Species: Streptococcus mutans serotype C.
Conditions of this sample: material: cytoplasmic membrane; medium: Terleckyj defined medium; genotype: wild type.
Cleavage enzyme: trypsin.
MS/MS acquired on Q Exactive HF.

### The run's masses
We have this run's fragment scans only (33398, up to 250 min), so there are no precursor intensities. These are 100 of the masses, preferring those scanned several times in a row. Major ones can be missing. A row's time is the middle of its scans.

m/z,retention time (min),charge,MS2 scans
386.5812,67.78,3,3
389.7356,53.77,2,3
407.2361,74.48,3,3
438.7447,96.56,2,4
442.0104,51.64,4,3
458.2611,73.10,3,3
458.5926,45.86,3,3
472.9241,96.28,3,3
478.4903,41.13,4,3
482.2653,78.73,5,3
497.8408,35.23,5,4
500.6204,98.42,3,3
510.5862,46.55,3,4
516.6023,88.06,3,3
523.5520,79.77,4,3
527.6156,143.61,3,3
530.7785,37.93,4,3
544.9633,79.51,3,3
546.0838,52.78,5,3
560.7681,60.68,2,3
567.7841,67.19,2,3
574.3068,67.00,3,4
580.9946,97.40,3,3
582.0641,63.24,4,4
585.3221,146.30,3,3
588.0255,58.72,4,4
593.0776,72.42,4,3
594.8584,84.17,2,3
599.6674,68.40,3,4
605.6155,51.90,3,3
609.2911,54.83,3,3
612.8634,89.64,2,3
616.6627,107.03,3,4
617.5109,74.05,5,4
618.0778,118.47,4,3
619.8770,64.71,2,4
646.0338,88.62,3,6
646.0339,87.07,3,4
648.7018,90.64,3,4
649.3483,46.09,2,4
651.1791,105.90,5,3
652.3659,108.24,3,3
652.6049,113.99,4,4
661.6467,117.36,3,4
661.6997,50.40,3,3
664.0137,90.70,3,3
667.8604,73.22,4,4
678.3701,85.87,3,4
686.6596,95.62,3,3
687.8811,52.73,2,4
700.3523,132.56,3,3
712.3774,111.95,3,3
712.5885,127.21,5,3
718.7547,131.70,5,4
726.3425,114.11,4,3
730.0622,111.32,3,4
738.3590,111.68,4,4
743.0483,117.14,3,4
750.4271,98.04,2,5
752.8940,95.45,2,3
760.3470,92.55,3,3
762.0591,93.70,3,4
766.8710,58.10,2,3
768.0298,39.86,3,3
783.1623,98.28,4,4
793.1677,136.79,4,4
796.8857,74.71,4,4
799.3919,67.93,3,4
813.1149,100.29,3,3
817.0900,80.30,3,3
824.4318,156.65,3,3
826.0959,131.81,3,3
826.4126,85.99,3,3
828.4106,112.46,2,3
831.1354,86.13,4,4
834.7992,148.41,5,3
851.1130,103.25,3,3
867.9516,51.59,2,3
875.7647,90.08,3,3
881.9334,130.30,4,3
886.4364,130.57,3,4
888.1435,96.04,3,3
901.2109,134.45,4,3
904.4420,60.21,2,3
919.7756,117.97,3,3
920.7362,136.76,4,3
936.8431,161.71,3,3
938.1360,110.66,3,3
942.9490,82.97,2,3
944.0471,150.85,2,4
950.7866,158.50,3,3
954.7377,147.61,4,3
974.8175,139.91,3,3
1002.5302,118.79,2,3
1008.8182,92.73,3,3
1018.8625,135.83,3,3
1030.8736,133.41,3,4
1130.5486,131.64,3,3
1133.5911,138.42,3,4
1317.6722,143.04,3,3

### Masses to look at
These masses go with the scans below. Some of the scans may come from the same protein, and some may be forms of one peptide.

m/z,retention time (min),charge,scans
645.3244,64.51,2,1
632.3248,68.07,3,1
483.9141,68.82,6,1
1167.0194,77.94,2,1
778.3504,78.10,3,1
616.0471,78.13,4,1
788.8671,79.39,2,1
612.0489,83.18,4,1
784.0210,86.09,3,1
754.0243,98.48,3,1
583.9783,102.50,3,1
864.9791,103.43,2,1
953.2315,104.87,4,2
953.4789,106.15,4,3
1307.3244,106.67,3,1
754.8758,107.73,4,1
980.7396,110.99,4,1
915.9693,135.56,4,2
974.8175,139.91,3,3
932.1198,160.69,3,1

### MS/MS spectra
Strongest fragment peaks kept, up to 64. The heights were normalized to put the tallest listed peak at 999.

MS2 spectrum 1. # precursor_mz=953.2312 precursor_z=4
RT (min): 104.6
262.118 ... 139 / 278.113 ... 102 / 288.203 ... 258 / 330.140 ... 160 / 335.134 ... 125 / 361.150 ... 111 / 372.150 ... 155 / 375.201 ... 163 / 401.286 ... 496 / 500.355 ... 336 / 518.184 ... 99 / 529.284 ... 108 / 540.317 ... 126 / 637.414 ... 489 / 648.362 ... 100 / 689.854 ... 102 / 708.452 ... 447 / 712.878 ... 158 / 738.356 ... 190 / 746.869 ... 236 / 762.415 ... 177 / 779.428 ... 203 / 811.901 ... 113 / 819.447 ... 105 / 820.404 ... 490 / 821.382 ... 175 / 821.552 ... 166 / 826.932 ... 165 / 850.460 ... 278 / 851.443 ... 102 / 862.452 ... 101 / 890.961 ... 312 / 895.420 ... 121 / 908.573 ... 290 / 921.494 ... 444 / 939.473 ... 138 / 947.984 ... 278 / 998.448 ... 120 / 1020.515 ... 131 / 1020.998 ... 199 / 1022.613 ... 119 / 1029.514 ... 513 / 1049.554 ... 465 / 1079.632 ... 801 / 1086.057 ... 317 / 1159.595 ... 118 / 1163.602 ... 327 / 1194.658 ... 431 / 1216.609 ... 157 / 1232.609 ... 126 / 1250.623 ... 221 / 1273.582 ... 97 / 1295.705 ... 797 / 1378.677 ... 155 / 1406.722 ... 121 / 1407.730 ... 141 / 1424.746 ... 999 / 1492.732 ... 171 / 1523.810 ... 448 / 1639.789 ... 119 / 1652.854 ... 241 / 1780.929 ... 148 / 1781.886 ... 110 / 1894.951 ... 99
Call: VMLNALHAAQNSQNFIYNGAEVETDGNSLAHVILR, probability 99%
Source protein: Phospho-2-dehydro-3-deoxyheptonate aldolase (aroG, Q8DSF2)
Annotated peaks:
288.203  y2+
401.286  y3+
500.355  y4+
637.414  y5+
708.452  y6+
908.573  y8+
1022.613  y9+
1079.632  y10+
540.317  y10++
1194.658  y11+
1295.705  y12+
648.362  y12++
1424.746  y13+
712.878  y13++
1523.810  y14+
762.415  y14++
1652.854  y15+
826.932  y15++
862.452  y16++
1780.929  y17+
890.961  y17++
1894.951  y18+
947.984  y18++
1029.514  y19++
1086.057  y20++
1159.595  y21++
1216.609  y22++
529.284  b5+
779.428  b7+
850.460  b8+
921.494  b9+
1049.554  b10+
1163.602  b11+
1250.623  b12+
1378.677  b13+
689.854  b13++
1492.732  b14+
746.869  b14++
1639.789  b15+
820.404  b15++
1406.722  y13-H2O+
1407.730  y13-NH3+
939.473  y18-NH3++
1020.515  y19-H2O++
1020.998  y19-NH3++
1781.886  y33-NH3++
1232.609  b12-H2O+
738.356  b14-NH3++
811.901  b15-NH3++
262.118  int. NF
278.113  int. YN
330.140  int. QNS
335.134  int. YNG
372.150  int. NGAE
375.201  int. NFI

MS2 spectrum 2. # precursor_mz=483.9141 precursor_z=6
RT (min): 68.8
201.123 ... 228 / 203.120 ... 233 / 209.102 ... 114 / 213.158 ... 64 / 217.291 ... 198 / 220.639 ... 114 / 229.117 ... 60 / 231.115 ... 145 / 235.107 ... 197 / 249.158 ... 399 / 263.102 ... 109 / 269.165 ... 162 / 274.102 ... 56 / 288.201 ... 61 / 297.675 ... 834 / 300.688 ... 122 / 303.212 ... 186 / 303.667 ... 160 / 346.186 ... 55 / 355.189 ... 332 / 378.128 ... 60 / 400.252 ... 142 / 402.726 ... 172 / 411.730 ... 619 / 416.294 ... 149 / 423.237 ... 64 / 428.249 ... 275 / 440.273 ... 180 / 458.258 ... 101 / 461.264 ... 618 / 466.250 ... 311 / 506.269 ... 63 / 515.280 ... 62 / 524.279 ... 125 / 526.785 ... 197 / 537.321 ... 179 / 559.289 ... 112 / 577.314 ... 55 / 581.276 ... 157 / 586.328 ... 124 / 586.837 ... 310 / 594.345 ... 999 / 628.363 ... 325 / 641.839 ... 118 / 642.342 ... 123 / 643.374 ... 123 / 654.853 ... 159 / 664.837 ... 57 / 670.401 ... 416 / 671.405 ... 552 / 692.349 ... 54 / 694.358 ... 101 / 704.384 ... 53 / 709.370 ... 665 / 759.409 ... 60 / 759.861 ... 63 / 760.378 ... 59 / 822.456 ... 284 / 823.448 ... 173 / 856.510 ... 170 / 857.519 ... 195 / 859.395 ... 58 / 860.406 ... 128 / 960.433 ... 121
Call: none found

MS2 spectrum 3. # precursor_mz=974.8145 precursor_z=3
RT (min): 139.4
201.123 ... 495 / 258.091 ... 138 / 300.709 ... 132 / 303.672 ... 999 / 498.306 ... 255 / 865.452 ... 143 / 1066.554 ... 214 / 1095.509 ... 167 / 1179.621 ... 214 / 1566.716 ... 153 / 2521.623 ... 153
Call: SITDPC(cam)LGWENTQQLIYEIYHTLK, probability 60%; alternatively something unlisted, probability 40%
Source protein: Phospho-2-dehydro-3-deoxyheptonate aldolase (aroG, Q8DSF2), if the peptide is right
Annotated peaks:
498.306  y4+
1066.554  y8+
1179.621  y9+
201.123  b2+

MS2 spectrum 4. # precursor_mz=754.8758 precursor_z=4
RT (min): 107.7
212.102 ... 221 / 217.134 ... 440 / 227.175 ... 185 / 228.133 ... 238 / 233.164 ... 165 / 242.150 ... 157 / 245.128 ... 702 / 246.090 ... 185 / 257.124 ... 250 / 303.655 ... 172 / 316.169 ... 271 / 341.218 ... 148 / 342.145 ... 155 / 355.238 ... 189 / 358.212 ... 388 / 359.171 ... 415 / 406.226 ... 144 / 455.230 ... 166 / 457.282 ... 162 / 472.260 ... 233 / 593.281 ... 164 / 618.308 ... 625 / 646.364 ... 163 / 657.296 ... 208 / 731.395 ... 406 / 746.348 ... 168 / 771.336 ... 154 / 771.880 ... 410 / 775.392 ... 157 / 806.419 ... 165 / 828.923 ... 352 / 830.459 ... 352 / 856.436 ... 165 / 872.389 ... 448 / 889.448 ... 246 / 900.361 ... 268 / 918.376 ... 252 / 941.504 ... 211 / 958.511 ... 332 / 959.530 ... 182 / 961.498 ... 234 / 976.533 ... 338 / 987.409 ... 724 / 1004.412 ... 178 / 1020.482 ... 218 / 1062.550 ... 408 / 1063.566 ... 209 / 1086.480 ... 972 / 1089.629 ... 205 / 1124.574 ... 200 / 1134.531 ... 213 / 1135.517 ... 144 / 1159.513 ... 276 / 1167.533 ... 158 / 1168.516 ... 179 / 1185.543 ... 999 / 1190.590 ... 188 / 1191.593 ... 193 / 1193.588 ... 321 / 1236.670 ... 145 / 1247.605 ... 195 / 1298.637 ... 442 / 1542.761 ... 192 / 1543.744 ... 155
Call: LIQQYENMNLINPFIVVDTNHDNSGK, probability 99%
Source protein: Phospho-2-dehydro-3-deoxyheptonate aldolase (aroG, Q8DSF2)
Annotated peaks:
657.296  y6+
771.336  y7+
872.389  y8+
987.409  y9+
1086.480  y10+
1185.543  y11+
593.281  y11++
1298.637  y12+
1542.761  y14+
771.880  y14++
227.175  b2+
355.238  b3+
646.364  b5+
775.392  b6+
889.448  b7+
1020.482  b8+
1134.531  b9+
1247.605  b10+
1167.533  y11-H2O+
1168.516  y11-NH3+
341.218  int. NLI
358.212  int. PFI
359.171  int. NPF
457.282  int. PFIV
472.260  int. MNLI

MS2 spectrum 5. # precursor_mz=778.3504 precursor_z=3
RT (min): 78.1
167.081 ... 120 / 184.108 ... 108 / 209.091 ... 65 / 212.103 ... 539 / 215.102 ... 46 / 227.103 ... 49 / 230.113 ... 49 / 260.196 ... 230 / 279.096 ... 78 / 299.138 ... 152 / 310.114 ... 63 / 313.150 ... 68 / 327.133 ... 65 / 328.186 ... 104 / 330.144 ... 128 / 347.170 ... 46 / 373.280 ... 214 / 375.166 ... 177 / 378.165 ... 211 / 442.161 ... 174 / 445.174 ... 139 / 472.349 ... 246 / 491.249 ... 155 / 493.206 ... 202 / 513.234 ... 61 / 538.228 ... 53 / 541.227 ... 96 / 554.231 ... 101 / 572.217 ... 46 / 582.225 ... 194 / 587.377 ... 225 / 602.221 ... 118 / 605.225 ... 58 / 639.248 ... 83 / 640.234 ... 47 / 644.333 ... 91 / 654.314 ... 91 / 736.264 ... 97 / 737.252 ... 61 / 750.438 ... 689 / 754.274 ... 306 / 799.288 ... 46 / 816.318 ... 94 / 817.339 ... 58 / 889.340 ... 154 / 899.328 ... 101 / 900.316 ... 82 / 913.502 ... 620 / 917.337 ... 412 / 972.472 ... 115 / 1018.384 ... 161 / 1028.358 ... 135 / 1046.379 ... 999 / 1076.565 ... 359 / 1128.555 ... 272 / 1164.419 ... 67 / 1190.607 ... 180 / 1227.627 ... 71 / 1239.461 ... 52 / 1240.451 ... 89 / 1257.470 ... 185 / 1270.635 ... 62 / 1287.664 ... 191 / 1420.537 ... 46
Call: GGSNEHGDYEPNYYYDVLLK, probability 99%
Source protein: Phospho-2-dehydro-3-deoxyheptonate aldolase (aroG, Q8DSF2)
Annotated peaks:
260.196  y2+
373.280  y3+
472.349  y4+
587.377  y5+
750.438  y6+
913.502  y7+
1076.565  y8+
1190.607  y9+
1287.664  y10+
644.333  y10++
582.225  b6+
639.248  b7+
754.274  b8+
917.337  b9+
1046.379  b10+
572.217  b11++
1257.470  b12+
1420.537  b13+
1270.635  y10-NH3+
736.264  b8-H2O+
737.252  b8-NH3+
899.328  b9-H2O+
900.316  b9-NH3+
1239.461  b12-H2O+
1240.451  b12-NH3+
554.231  a6+
889.340  a9+
1018.384  a10+
184.108  int. PN-CO
209.091  int. EP-H2O
212.103  int. PN
215.102  int. DV
227.103  int. EP
279.096  int. DY
299.138  int. YY-CO
310.114  int. HGD
327.133  int. YY
328.186  int. DVL
375.166  int. PNY
378.165  int. YDV
442.161  int. YYD
491.249  int. YDVL
538.228  int. PNYY
541.227  int. YYDV
605.225  int. YYYD
816.318  int. PNYYYD

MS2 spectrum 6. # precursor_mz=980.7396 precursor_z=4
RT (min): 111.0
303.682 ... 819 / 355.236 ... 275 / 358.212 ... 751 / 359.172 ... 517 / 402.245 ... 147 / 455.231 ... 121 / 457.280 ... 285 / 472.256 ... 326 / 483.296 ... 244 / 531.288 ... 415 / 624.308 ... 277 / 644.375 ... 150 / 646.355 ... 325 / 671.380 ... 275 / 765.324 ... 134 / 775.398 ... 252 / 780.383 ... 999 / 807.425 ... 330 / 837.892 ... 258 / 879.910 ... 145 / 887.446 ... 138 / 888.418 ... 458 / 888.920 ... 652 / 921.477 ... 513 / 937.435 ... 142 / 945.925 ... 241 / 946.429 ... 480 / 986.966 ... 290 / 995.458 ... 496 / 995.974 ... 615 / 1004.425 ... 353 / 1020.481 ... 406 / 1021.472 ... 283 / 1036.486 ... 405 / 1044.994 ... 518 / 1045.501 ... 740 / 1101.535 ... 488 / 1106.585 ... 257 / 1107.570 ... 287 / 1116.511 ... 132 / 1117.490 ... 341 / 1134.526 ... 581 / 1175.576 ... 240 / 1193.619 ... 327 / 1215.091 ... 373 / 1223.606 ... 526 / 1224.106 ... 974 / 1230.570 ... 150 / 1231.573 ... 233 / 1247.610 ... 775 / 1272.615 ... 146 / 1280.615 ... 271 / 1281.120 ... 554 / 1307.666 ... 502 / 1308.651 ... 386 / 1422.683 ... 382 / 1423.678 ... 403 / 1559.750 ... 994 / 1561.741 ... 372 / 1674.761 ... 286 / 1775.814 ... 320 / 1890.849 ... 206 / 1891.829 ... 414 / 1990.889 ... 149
Compared with scan 4, this peptide measures about 903.46 Da heavier. Shared peaks include that scan's b3+, b5+, b6+, b8+, b9+ and b10+. Moved by the same mass, divided by the ion's charge: that scan's y7+ to 1674.761 (y14+ here), y8+ to 1775.814 (y15+ here), y9+ to 1890.849 (y16+ here), y11++ to 1044.994 (y18++ here), y14++ to 1223.606 (y21++ here).
Call: LIQQYENMNLINPFIVVDTN(deam)HDNSGKNYLEQVR, probability 95%
Source protein: Phospho-2-dehydro-3-deoxyheptonate aldolase (aroG, Q8DSF2)
Annotated peaks:
402.245  y3+
531.288  y4+
644.375  y5+
807.425  y6+
921.477  y7+
1106.585  y9+
1193.619  y10+
1307.666  y11+
1422.683  y12+
1559.750  y13+
780.383  y13++
1674.761  y14+
837.892  y14++
1775.814  y15+
888.418  y15++
1890.849  y16+
945.925  y16++
995.458  y17++
1044.994  y18++
1101.535  y19++
1223.606  y21++
1280.615  y22++
355.236  b3+
483.296  b4+
646.355  b5+
775.398  b6+
1020.481  b8+
1134.526  b9+
1247.610  b10+
879.910  y15-NH3++
937.435  y16-NH3++
986.966  y17-NH3++
1036.486  y18-NH3++
1215.091  y21-NH3++
1116.511  b9-H2O+
1117.490  b9-NH3+
1230.570  b10-NH3+
358.212  int. PFI
359.172  int. MNL
457.280  int. PFIV
472.256  int. MNLI
888.920  y15++ 13C
946.429  y16++ 13C
1045.501  y18++ 13C
1224.106  y21++ 13C
1281.120  y22++ 13C
1423.678  y12+ 13C

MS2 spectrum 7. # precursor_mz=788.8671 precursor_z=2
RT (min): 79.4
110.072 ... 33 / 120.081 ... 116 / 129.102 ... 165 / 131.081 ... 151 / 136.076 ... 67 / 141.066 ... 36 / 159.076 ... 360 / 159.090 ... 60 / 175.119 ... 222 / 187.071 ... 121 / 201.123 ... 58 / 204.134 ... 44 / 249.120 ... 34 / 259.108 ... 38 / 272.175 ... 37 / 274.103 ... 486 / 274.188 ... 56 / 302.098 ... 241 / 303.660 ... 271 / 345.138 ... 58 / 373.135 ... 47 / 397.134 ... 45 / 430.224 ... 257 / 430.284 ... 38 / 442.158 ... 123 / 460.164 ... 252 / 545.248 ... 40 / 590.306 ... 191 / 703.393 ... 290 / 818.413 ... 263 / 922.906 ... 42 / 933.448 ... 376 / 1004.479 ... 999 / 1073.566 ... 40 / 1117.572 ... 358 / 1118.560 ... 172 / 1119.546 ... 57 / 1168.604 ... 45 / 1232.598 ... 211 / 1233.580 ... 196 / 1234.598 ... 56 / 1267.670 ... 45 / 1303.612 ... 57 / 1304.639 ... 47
Call: no reliable match

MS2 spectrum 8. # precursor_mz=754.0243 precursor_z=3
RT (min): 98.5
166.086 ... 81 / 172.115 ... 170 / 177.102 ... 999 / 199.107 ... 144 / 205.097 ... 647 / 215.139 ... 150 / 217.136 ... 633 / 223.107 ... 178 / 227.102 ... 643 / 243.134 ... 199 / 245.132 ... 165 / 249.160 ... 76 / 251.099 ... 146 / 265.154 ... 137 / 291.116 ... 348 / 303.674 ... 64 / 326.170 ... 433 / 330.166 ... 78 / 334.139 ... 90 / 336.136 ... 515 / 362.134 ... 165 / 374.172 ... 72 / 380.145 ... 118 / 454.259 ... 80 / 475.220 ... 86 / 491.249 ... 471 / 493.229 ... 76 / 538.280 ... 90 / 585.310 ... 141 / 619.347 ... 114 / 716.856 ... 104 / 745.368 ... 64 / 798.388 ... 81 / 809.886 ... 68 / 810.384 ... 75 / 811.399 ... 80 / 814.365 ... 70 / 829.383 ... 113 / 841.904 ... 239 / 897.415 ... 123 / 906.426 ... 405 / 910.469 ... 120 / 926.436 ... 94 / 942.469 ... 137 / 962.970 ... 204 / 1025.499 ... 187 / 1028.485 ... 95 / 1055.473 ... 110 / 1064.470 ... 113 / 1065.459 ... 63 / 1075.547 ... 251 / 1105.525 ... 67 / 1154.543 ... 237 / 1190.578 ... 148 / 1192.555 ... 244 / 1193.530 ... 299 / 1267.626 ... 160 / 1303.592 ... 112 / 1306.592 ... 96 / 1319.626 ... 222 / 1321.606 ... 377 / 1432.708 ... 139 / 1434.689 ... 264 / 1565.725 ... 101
Call: GFMIESYLEDGRQDKPEVF, probability 99%
Source protein: Phospho-2-dehydro-3-deoxyheptonate aldolase (aroG, Q8DSF2)
Annotated peaks:
166.086  y1+
265.154  y2+
491.249  y4+
619.347  y5+
1075.547  y9+
538.280  y9++
1190.578  y10+
1319.626  y11+
1432.708  y12+
716.856  y12++
798.388  y13++
841.904  y14++
906.426  y15++
962.970  y16++
1028.485  y17++
205.097  b2+
336.136  b3+
897.415  y15-H2O++
177.102  a2+
199.107  int. PE-CO
215.139  int. IE-CO
217.136  int. MI-CO
227.102  int. PE
243.134  int. IE
245.132  int. MI
326.170  int. PEV
330.166  int. IES
362.134  int. ESY-H2O
374.172  int. MIE
380.145  int. ESY
493.229  int. IESY

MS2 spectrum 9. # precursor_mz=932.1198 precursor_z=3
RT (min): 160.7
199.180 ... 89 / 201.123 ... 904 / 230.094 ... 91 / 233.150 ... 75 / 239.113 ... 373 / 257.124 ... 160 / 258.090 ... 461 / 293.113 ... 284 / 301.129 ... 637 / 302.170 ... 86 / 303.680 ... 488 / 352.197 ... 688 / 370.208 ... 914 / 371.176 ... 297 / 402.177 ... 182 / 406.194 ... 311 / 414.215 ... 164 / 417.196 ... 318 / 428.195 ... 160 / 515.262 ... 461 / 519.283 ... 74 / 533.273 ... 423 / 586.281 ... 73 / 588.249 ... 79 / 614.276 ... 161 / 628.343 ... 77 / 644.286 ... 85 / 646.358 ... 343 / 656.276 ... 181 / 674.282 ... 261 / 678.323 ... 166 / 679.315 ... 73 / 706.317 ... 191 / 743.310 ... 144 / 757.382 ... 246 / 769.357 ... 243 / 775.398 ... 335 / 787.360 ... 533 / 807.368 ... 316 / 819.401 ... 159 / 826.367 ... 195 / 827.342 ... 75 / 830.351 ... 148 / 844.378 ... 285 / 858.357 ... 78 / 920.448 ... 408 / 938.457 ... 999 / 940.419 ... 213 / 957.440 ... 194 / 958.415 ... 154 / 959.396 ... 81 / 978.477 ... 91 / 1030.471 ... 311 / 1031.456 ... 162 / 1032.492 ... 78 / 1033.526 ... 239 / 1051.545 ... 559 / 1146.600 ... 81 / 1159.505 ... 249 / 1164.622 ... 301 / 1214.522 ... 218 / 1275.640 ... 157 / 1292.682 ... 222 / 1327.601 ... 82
Call: SITDPC(cam)LGWENTQQLIYEIYHTL, probability 99%
Source protein: Phospho-2-dehydro-3-deoxyheptonate aldolase (aroG, Q8DSF2)
Annotated peaks:
233.150  y2+
370.208  y3+
533.273  y4+
646.358  y5+
775.398  y6+
938.457  y7+
1051.545  y8+
1164.622  y9+
1292.682  y10+
201.123  b2+
302.170  b3+
417.196  b4+
674.282  b6+
787.360  b7+
844.378  b8+
1030.471  b9+
1159.505  b10+
352.197  y3-H2O+
515.262  y4-H2O+
628.343  y5-H2O+
757.382  y6-H2O+
920.448  y7-H2O+
1033.526  y8-H2O+
1146.600  y9-H2O+
1275.640  y10-NH3+
656.276  b6-H2O+
769.357  b7-H2O+
826.367  b8-H2O+
230.094  int. PC(cam)-CO
239.113  int. HT
257.124  int. QQ
258.090  int. PC(cam)
293.113  int. YE
301.129  int. YH
371.176  int. PC(cam)L
402.177  int. YHT
406.194  int. IYE
414.215  int. IYH
428.195  int. PC(cam)LG
519.283  int. LIYE
614.276  int. PC(cam)LGW

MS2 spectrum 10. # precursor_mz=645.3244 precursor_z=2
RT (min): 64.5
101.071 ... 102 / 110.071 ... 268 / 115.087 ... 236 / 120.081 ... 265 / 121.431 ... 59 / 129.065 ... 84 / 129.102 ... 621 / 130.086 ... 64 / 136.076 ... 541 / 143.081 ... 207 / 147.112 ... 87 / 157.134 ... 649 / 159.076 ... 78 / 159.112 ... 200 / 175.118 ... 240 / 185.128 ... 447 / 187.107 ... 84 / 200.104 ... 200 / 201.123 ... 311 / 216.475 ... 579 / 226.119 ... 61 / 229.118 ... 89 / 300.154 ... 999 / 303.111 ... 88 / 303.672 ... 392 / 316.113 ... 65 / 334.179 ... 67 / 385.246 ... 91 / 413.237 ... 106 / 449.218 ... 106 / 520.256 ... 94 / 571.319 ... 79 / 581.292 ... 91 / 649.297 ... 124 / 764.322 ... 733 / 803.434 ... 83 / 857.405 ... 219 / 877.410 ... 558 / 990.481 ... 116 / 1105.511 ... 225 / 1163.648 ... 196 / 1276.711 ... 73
Call: ALDLIDEAC(cam)AAK, probability 99%
Source protein: Chaperone protein ClpB (clpB, Q8DTC7)
Annotated peaks:
147.112  y1+
449.218  y4+
520.256  y5+
649.297  y6+
764.322  y7+
877.410  y8+
990.481  y9+
1105.511  y10+
185.128  b2+
300.154  b3+
413.237  b4+
129.102  y1-H2O+
130.086  y1-NH3+
201.123  y2-NH3+
157.134  a2+
385.246  a4+
115.087  int. AA-CO
143.081  int. AA
229.118  int. LD
303.111  int. AC(cam)A
316.113  int. DEA

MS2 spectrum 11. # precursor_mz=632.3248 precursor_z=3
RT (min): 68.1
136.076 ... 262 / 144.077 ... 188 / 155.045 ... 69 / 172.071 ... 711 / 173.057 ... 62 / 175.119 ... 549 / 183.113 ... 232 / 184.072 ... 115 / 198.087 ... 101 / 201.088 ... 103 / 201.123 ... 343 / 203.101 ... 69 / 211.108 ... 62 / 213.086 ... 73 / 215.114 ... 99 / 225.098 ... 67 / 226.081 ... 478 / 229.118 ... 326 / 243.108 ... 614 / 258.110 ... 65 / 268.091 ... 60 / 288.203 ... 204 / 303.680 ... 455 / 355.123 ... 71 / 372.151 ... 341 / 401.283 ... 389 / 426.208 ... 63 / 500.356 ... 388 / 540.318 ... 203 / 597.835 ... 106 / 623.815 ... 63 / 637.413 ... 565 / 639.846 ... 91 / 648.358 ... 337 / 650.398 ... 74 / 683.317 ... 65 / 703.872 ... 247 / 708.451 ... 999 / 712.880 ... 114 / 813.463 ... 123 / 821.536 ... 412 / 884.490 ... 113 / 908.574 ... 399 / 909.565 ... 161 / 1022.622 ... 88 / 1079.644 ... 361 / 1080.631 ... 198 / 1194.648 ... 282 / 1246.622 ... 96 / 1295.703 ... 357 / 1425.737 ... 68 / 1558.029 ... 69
Relative to scan 1, the neutral mass is about 1914.94 Da lighter. The peaks in common include scan 1's y8+, y9+, y10+, y10++, y11+, y12+, y12++ and y13++.
Call: NGAEVETDGNSLAHVILR, probability 99%
Source protein: Phospho-2-dehydro-3-deoxyheptonate aldolase (aroG, Q8DSF2)
Annotated peaks:
175.119  y1+
288.203  y2+
401.283  y3+
500.356  y4+
637.413  y5+
708.451  y6+
821.536  y7+
908.574  y8+
1022.622  y9+
1079.644  y10+
540.318  y10++
1194.648  y11+
597.835  y11++
1295.703  y12+
648.358  y12++
712.880  y13++
172.071  b2+
243.108  b3+
372.151  b4+
639.846  y12-NH3++
703.872  y13-H2O++
155.045  b2-NH3+
225.098  b3-H2O+
226.081  b3-NH3+
355.123  b4-NH3+
144.077  a2+
215.114  a3+
173.057  int. DG
183.113  int. SL-H2O
201.088  int. AE
201.123  int. SL
211.108  int. EV-H2O
229.118  int. EV
258.110  int. GAE

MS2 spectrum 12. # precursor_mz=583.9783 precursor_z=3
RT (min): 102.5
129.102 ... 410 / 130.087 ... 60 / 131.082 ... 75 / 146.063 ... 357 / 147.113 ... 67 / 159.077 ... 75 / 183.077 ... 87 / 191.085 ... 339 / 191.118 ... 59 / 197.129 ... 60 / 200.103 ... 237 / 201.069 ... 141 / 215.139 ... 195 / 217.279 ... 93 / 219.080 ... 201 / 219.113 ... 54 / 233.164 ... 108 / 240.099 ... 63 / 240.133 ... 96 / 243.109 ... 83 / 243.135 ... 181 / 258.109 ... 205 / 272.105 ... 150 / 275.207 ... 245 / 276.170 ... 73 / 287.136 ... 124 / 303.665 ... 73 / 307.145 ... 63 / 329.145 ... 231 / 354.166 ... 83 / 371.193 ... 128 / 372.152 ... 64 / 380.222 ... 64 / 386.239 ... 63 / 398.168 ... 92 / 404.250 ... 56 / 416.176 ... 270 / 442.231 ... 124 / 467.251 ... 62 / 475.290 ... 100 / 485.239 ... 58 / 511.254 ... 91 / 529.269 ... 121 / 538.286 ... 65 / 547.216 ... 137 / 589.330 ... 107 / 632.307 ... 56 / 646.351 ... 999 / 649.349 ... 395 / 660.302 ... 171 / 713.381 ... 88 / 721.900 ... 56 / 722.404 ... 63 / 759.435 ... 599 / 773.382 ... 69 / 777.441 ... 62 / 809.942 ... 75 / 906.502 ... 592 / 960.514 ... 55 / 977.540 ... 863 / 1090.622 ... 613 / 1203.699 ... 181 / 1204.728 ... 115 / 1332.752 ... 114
Call: MSAQEIIAFIGNAEKK, probability 99%
Source protein: 2,3,4,5-tetrahydropyridine-2,6-dicarboxylate N-acetyltransferase (dapH, Q8DVY7)
Annotated peaks:
147.113  y1+
275.207  y2+
404.250  y3+
475.290  y4+
589.330  y5+
646.351  y6+
759.435  y7+
380.222  y7++
906.502  y8+
977.540  y9+
1090.622  y10+
1203.699  y11+
1332.752  y12+
809.942  y15++
219.080  b2+
547.216  b5+
660.302  b6+
773.382  b7+
129.102  y1-H2O+
130.087  y1-NH3+
386.239  y3-H2O+
960.514  y9-NH3+
721.900  y13-H2O++
201.069  b2-H2O+
272.105  b3-H2O+
191.085  a2+
632.307  a6+
131.082  int. SA-CO
159.077  int. SA
191.118  int. AF-CO
200.103  int. AQ
215.139  int. EI-CO
219.113  int. AF
240.099  int. QE-H2O
243.109  int. GNA
243.135  int. EI
258.109  int. QE
287.136  int. SAQ
329.145  int. AQE
371.193  int. QEI
372.152  int. GNAE
416.176  int. SAQE
442.231  int. AQEI
722.404  y13-H2O++ 13C

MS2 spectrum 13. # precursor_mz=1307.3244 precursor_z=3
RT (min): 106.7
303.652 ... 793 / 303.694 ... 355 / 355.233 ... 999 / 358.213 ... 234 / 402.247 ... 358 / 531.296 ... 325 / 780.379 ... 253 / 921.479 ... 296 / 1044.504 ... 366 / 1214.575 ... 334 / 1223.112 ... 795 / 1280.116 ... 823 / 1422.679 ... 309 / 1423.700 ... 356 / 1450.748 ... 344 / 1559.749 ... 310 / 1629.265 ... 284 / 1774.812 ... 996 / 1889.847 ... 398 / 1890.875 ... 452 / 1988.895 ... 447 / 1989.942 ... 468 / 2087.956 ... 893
Call: LIQQYENMNLINPFIVVDTNHDNSGKNYLEQVR at M+1, probability 75%; alternatively LIQQYENMN(deam)LINPFIVVDTNHDNSGKNYLEQVR, probability 10%; alternatively something unlisted, probability 15%
Source protein: Phospho-2-dehydro-3-deoxyheptonate aldolase (aroG, Q8DSF2)
Annotated peaks, assuming the first:
402.247  y3+
531.296  y4+
921.479  y7+
1422.679  y12+
1559.749  y13+
780.379  y13++
1774.812  y15+
1889.847  y16+
1044.504  y18++
1223.112  y21++
1280.116  y22++
355.233  b3+
1214.575  y21-NH3++
1629.265  b28-H2O++
358.213  int. PFI

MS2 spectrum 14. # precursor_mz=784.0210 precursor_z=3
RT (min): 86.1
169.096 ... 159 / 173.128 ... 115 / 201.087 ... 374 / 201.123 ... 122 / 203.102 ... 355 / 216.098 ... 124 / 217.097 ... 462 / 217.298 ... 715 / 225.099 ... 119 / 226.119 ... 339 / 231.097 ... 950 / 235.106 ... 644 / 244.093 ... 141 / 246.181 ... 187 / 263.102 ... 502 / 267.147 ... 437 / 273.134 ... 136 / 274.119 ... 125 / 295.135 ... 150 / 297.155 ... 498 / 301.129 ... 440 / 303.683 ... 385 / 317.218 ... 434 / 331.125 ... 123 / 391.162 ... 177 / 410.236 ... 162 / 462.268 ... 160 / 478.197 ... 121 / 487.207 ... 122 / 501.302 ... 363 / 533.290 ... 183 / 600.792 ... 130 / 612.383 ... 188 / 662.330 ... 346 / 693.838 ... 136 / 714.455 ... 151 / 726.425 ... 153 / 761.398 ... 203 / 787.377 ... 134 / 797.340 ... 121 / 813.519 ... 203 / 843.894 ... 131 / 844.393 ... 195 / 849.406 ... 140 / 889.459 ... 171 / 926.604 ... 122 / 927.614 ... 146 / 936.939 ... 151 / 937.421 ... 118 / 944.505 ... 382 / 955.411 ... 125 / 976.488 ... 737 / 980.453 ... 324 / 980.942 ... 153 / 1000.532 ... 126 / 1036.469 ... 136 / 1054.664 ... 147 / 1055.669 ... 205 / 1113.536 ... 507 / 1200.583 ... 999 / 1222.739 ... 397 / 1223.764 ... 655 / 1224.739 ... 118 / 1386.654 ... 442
Call: FDQSWNWWSHSQVETDAVK, probability 99%
Source protein: Dextranase (dexA, Q54443)
Annotated peaks:
246.181  y2+
317.218  y3+
533.290  y5+
267.147  y5++
662.330  y6+
761.398  y7+
889.459  y8+
976.488  y9+
1113.536  y10+
1200.583  y11+
600.792  y11++
1386.654  y12+
693.838  y12++
843.894  y14++
936.939  y15++
980.453  y16++
263.102  b2+
391.162  b3+
478.197  b4+
235.106  a2+
331.125  int. DQS
487.207  int. WNW
844.393  y14++ 13C

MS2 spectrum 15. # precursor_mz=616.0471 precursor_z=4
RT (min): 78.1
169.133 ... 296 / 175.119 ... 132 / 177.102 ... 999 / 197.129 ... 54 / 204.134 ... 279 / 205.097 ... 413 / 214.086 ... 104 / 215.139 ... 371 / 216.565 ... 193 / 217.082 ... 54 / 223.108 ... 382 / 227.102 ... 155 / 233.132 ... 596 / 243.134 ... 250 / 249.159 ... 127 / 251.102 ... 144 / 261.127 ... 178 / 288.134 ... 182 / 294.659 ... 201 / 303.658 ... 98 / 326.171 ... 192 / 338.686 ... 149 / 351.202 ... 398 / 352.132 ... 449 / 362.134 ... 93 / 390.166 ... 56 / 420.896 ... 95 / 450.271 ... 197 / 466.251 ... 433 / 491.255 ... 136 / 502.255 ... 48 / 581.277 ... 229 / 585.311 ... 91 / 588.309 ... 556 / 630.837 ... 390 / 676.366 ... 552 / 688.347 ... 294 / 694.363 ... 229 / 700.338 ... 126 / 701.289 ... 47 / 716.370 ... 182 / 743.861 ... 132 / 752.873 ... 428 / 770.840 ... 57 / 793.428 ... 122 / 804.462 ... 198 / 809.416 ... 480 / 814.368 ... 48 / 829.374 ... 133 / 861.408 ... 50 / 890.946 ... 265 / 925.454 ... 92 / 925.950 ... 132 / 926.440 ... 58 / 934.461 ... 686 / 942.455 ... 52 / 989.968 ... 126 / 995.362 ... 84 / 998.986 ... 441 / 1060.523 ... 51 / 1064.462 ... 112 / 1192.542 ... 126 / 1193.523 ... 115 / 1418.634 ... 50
Call: GFM(ox)IESYLEDGRQDKPEVFGK, probability 99%
Source protein: Phospho-2-dehydro-3-deoxyheptonate aldolase (aroG, Q8DSF2)
Annotated peaks:
204.134  y2+
351.202  y3+
450.271  y4+
676.366  y6+
338.686  y6++
804.462  y7+
630.837  y11++
420.896  y11+++
688.347  y12++
752.873  y13++
502.255  y13+++
809.416  y14++
890.946  y15++
934.461  y16++
998.986  y17++
205.097  b2+
352.132  b3+
743.861  y13-H2O++
925.454  y16-H2O++
925.950  y16-NH3++
288.134  b3-CH4SO+
177.102  a2+
215.139  int. IE-CO
217.082  int. ES
223.108  int. SY-CO
227.102  int. PE
233.132  int. M(ox)I-CO
243.134  int. IE
251.102  int. SY
261.127  int. M(ox)I
326.171  int. PEV
Another precursor seems to contribute: EGLM(ox)TTIHAYTGDQMVLDGPHR, charge 4, m/z 615.29; its peaks: y1+ 175.119, y4+ 466.251, y5+ 581.277, y6+ 694.363, y7+ 793.428

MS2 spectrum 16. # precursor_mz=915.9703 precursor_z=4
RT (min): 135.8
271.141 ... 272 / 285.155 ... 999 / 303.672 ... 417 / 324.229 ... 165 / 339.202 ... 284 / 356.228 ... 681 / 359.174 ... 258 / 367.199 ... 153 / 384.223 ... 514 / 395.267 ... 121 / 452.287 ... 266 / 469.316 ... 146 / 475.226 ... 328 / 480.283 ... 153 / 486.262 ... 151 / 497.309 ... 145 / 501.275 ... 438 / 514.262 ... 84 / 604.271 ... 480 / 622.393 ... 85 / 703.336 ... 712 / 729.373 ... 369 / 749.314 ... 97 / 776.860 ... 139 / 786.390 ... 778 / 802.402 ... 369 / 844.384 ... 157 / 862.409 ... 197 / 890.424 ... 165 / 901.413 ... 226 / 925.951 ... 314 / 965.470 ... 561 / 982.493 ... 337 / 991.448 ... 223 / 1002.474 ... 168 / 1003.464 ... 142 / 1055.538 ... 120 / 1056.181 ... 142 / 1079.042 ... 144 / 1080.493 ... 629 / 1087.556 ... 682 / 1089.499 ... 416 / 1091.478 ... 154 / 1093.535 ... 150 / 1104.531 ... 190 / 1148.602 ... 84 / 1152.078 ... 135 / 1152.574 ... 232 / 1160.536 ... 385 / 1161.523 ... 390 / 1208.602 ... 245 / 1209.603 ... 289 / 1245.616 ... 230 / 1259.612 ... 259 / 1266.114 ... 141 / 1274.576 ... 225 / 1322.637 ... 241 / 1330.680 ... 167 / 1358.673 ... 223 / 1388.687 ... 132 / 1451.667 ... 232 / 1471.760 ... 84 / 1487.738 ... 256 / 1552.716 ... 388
Call: LGNVLFGDWKDIEPLLANLTENKDYVVEQDGR, probability 99%
Source protein: 2,3,4,5-tetrahydropyridine-2,6-dicarboxylate N-acetyltransferase (dapH, Q8DVY7)
Annotated peaks:
475.226  y4+
604.271  y5+
703.336  y6+
802.402  y7+
965.470  y8+
1080.493  y9+
1208.602  y10+
1322.637  y11+
1451.667  y12+
1552.716  y13+
776.860  y13++
890.424  y15++
925.951  y16++
982.493  y17++
1087.556  y19++
1152.078  y20++
1266.114  y22++
1055.538  y27+++
285.155  b3+
384.223  b4+
497.309  b5+
1245.616  b11+
1487.738  b13+
1079.042  y19-NH3++
367.199  b4-NH3+
480.283  b5-NH3+
356.228  a4+
469.316  a5+
271.141  int. GNV
324.229  int. PLL
395.267  int. PLLA
622.393  int. PLLANL
1152.574  y20++ 13C
1209.603  y10+ 13C

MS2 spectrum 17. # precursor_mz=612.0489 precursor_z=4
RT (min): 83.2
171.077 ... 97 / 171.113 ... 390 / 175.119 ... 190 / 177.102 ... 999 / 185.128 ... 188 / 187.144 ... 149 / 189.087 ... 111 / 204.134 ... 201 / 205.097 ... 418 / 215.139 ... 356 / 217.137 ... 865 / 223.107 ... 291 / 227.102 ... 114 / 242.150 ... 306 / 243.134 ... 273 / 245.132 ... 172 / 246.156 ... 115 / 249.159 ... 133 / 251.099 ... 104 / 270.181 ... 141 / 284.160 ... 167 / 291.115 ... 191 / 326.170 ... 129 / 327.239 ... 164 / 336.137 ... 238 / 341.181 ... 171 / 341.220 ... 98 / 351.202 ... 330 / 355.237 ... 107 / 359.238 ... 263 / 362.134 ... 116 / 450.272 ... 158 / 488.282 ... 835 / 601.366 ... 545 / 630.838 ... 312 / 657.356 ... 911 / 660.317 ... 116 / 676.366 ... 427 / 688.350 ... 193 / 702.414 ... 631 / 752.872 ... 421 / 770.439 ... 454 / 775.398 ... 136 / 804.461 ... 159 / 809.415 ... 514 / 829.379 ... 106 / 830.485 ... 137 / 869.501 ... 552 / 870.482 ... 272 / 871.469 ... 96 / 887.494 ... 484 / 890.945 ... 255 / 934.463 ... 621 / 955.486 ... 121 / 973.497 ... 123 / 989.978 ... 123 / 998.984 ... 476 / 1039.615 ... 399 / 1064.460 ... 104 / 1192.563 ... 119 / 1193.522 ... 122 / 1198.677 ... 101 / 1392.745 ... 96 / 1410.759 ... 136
Compared with scan 15, this peptide measures about 15.99 Da lighter. Shared peaks include that scan's y7+, y11++, y12++, y13++, y14++, y15++, y16++ and y17++. Moved by the same mass: that scan's b3+ to 336.137.
Call: GFMIESYLEDGRQDKPEVFGK, probability 99%
Source protein: Phospho-2-dehydro-3-deoxyheptonate aldolase (aroG, Q8DSF2)
Annotated peaks:
204.134  y2+
351.202  y3+
450.272  y4+
676.366  y6+
804.461  y7+
630.838  y11++
688.350  y12++
752.872  y13++
809.415  y14++
890.945  y15++
934.463  y16++
998.984  y17++
205.097  b2+
336.137  b3+
989.978  y17-H2O++
177.102  a2+
326.170  int. PEV
341.181  int. DKP
Another precursor seems to contribute: VATSIYGTIKPDPTLGQTIEIAR, charge 4, m/z 611.84; its peaks: b2+ 171.113, y1+ 175.119, y2+ 246.156, y3+ 359.238, y4+ 488.282, y5+ 601.366, y6+ 702.414, y8+ 887.494, y11+ 1198.677, y13+ 1410.759

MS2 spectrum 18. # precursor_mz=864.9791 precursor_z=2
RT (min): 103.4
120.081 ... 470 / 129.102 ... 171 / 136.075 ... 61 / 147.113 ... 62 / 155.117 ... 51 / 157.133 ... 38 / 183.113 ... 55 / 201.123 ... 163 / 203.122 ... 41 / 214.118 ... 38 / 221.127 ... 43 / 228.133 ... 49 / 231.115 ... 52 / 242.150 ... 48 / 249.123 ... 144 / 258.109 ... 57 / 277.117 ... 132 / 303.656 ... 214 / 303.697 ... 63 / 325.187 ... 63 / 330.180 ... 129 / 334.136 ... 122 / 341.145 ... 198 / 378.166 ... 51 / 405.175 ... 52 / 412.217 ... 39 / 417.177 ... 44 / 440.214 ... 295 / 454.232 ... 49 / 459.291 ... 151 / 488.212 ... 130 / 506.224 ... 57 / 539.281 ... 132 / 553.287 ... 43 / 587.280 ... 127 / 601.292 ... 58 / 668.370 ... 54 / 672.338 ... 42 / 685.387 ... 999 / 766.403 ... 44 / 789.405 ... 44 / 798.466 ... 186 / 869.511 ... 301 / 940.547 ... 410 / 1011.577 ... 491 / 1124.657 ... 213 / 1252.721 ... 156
Call: VTFEGALAAALPENVVK, probability 99%
Source protein: 2,3,4,5-tetrahydropyridine-2,6-dicarboxylate N-acetyltransferase (dapH, Q8DVY7)
Annotated peaks:
147.113  y1+
459.291  y4+
685.387  y6+
798.466  y7+
869.511  y8+
940.547  y9+
1011.577  y10+
1124.657  y11+
1252.721  y13+
201.123  b2+
789.405  b8+
129.102  y1-H2O+
668.370  y6-NH3+
183.113  b2-H2O+
330.180  b3-H2O+
587.280  b6-H2O+
214.118  int. NV
221.127  int. TF-CO
242.150  int. GAL
249.123  int. TF
258.109  int. EGA
277.117  int. FE
334.136  int. FEG
341.145  int. PEN
378.166  int. TFE
405.175  int. FEGA
440.214  int. PENV
539.281  int. PENVV
120.081  imm(F)

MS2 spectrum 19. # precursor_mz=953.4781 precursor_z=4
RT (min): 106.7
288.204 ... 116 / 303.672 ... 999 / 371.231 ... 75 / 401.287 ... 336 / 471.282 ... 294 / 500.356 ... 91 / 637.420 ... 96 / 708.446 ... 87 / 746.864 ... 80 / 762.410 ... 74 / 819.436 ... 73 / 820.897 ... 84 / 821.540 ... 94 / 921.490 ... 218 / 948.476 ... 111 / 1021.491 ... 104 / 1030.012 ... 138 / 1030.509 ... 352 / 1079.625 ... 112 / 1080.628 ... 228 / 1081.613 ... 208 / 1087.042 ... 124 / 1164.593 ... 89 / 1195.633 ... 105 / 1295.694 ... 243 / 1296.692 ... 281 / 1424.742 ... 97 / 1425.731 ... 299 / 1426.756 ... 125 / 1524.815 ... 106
Compared with scan 1, the neutral mass is about 0.99 Da heavier. Shared peaks include scan 1's b9+, b14++, y2+, y3+, y4+, y5+ and y6+. Shifted by that mass: scan 1's y10+ to 1080.628, y11+ to 1195.633, y12+ to 1296.692, y13+ to 1425.731, y14+ to 1524.815.
Call: VMLNALHAAQNSQNFIYNGAEVETDGN(deam)SLAHVILR, probability 60%; alternatively VMLNALHAAQNSQNFIYN(deam)GAEVETDGNSLAHVILR, probability 25%; alternatively something unlisted, probability 15%
Source protein: Phospho-2-dehydro-3-deoxyheptonate aldolase (aroG, Q8DSF2)
Annotated peaks, assuming the first:
288.204  y2+
401.287  y3+
500.356  y4+
637.420  y5+
708.446  y6+
821.540  y7+
1080.628  y10+
1195.633  y11+
1296.692  y12+
1425.731  y13+
1524.815  y14+
948.476  y18++
1030.012  y19++
921.490  b9+
746.864  b14++
1021.491  y19-NH3++
762.410  b7-NH3+

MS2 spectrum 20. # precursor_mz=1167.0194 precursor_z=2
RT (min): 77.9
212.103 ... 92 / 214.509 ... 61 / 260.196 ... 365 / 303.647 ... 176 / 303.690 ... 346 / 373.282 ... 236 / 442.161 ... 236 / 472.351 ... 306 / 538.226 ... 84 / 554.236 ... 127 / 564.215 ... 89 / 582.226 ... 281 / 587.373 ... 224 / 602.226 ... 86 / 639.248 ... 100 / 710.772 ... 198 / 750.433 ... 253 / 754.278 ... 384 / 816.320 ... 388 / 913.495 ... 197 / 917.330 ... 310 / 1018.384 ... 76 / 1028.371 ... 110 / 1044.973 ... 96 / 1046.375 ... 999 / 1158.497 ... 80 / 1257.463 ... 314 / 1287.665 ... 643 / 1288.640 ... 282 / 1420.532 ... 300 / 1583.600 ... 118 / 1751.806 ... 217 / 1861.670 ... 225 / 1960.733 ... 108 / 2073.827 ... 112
The same neutral mass as scan 5, at another charge and at about the same time. Shared peaks include scan 5's b13+, y2+, y3+, y4+, y5+, y6+, y7+ and y10+.
Call: GGSNEHGDYEPNYYYDVLLK, probability 99%
Source protein: Phospho-2-dehydro-3-deoxyheptonate aldolase (aroG, Q8DSF2)
Annotated peaks:
260.196  y2+
373.282  y3+
472.351  y4+
587.373  y5+
750.433  y6+
913.495  y7+
1287.665  y10+
1751.806  y14+
582.226  b6+
639.248  b7+
754.278  b8+
917.330  b9+
1046.375  b10+
1257.463  b12+
1420.532  b13+
710.772  b13++
1583.600  b14+
1861.670  b16+
1960.733  b17+
2073.827  b18+
564.215  b6-H2O+
1028.371  b10-H2O+
1018.384  a10+
1158.497  prec-NH3++
212.103  int. PN
442.161  int. YYD
538.226  int. PNYY
816.320  int. PNYYYD

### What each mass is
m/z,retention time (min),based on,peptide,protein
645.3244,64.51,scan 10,ALDLIDEAC(cam)AAK,clpB
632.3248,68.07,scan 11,NGAEVETDGNSLAHVILR,aroG
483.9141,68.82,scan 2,unknown,-
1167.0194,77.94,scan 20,GGSNEHGDYEPNYYYDVLLK,aroG
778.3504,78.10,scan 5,GGSNEHGDYEPNYYYDVLLK,aroG
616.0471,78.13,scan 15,GFM(ox)IESYLEDGRQDKPEVFGK,aroG
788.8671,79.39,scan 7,unknown,-
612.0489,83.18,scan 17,GFMIESYLEDGRQDKPEVFGK,aroG
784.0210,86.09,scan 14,FDQSWNWWSHSQVETDAVK,dexA
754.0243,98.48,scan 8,GFMIESYLEDGRQDKPEVF,aroG
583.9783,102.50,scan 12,MSAQEIIAFIGNAEKK,dapH
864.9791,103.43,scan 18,VTFEGALAAALPENVVK,dapH
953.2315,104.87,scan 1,VMLNALHAAQNSQNFIYNGAEVETDGNSLAHVILR,aroG
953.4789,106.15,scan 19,VMLNALHAAQNSQNFIYNGAEVETDGN(deam)SLAHVILR (site uncertain),aroG
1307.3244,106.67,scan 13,LIQQYENMNLINPFIVVDTNHDNSGKNYLEQVR at M+1 (uncertain),aroG
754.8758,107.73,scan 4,LIQQYENMNLINPFIVVDTNHDNSGK,aroG
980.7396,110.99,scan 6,LIQQYENMNLINPFIVVDTN(deam)HDNSGKNYLEQVR,aroG
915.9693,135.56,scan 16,LGNVLFGDWKDIEPLLANLTENKDYVVEQDGR,dapH
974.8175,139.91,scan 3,SITDPC(cam)LGWENTQQLIYEIYHTLK (uncertain),"aroG, if the peptide is right"
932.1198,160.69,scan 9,SITDPC(cam)LGWENTQQLIYEIYHTL,aroG

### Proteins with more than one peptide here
- Scans 1, 4, 5, 6, 8, 9, 11, 13, 15, 17, 19 and 20: 8 peptides of Phospho-2-dehydro-3-deoxyheptonate aldolase (aroG, Q8DSF2). These scans cover residues 190-277 and 298-341 of its 344 residues. Scan 3 may belong here too.
- Scans 12, 16 and 18: 3 peptides of 2,3,4,5-tetrahydropyridine-2,6-dicarboxylate N-acetyltransferase (dapH, Q8DVY7). These scans cover residues 6-21 and 26-74 of its 232 residues.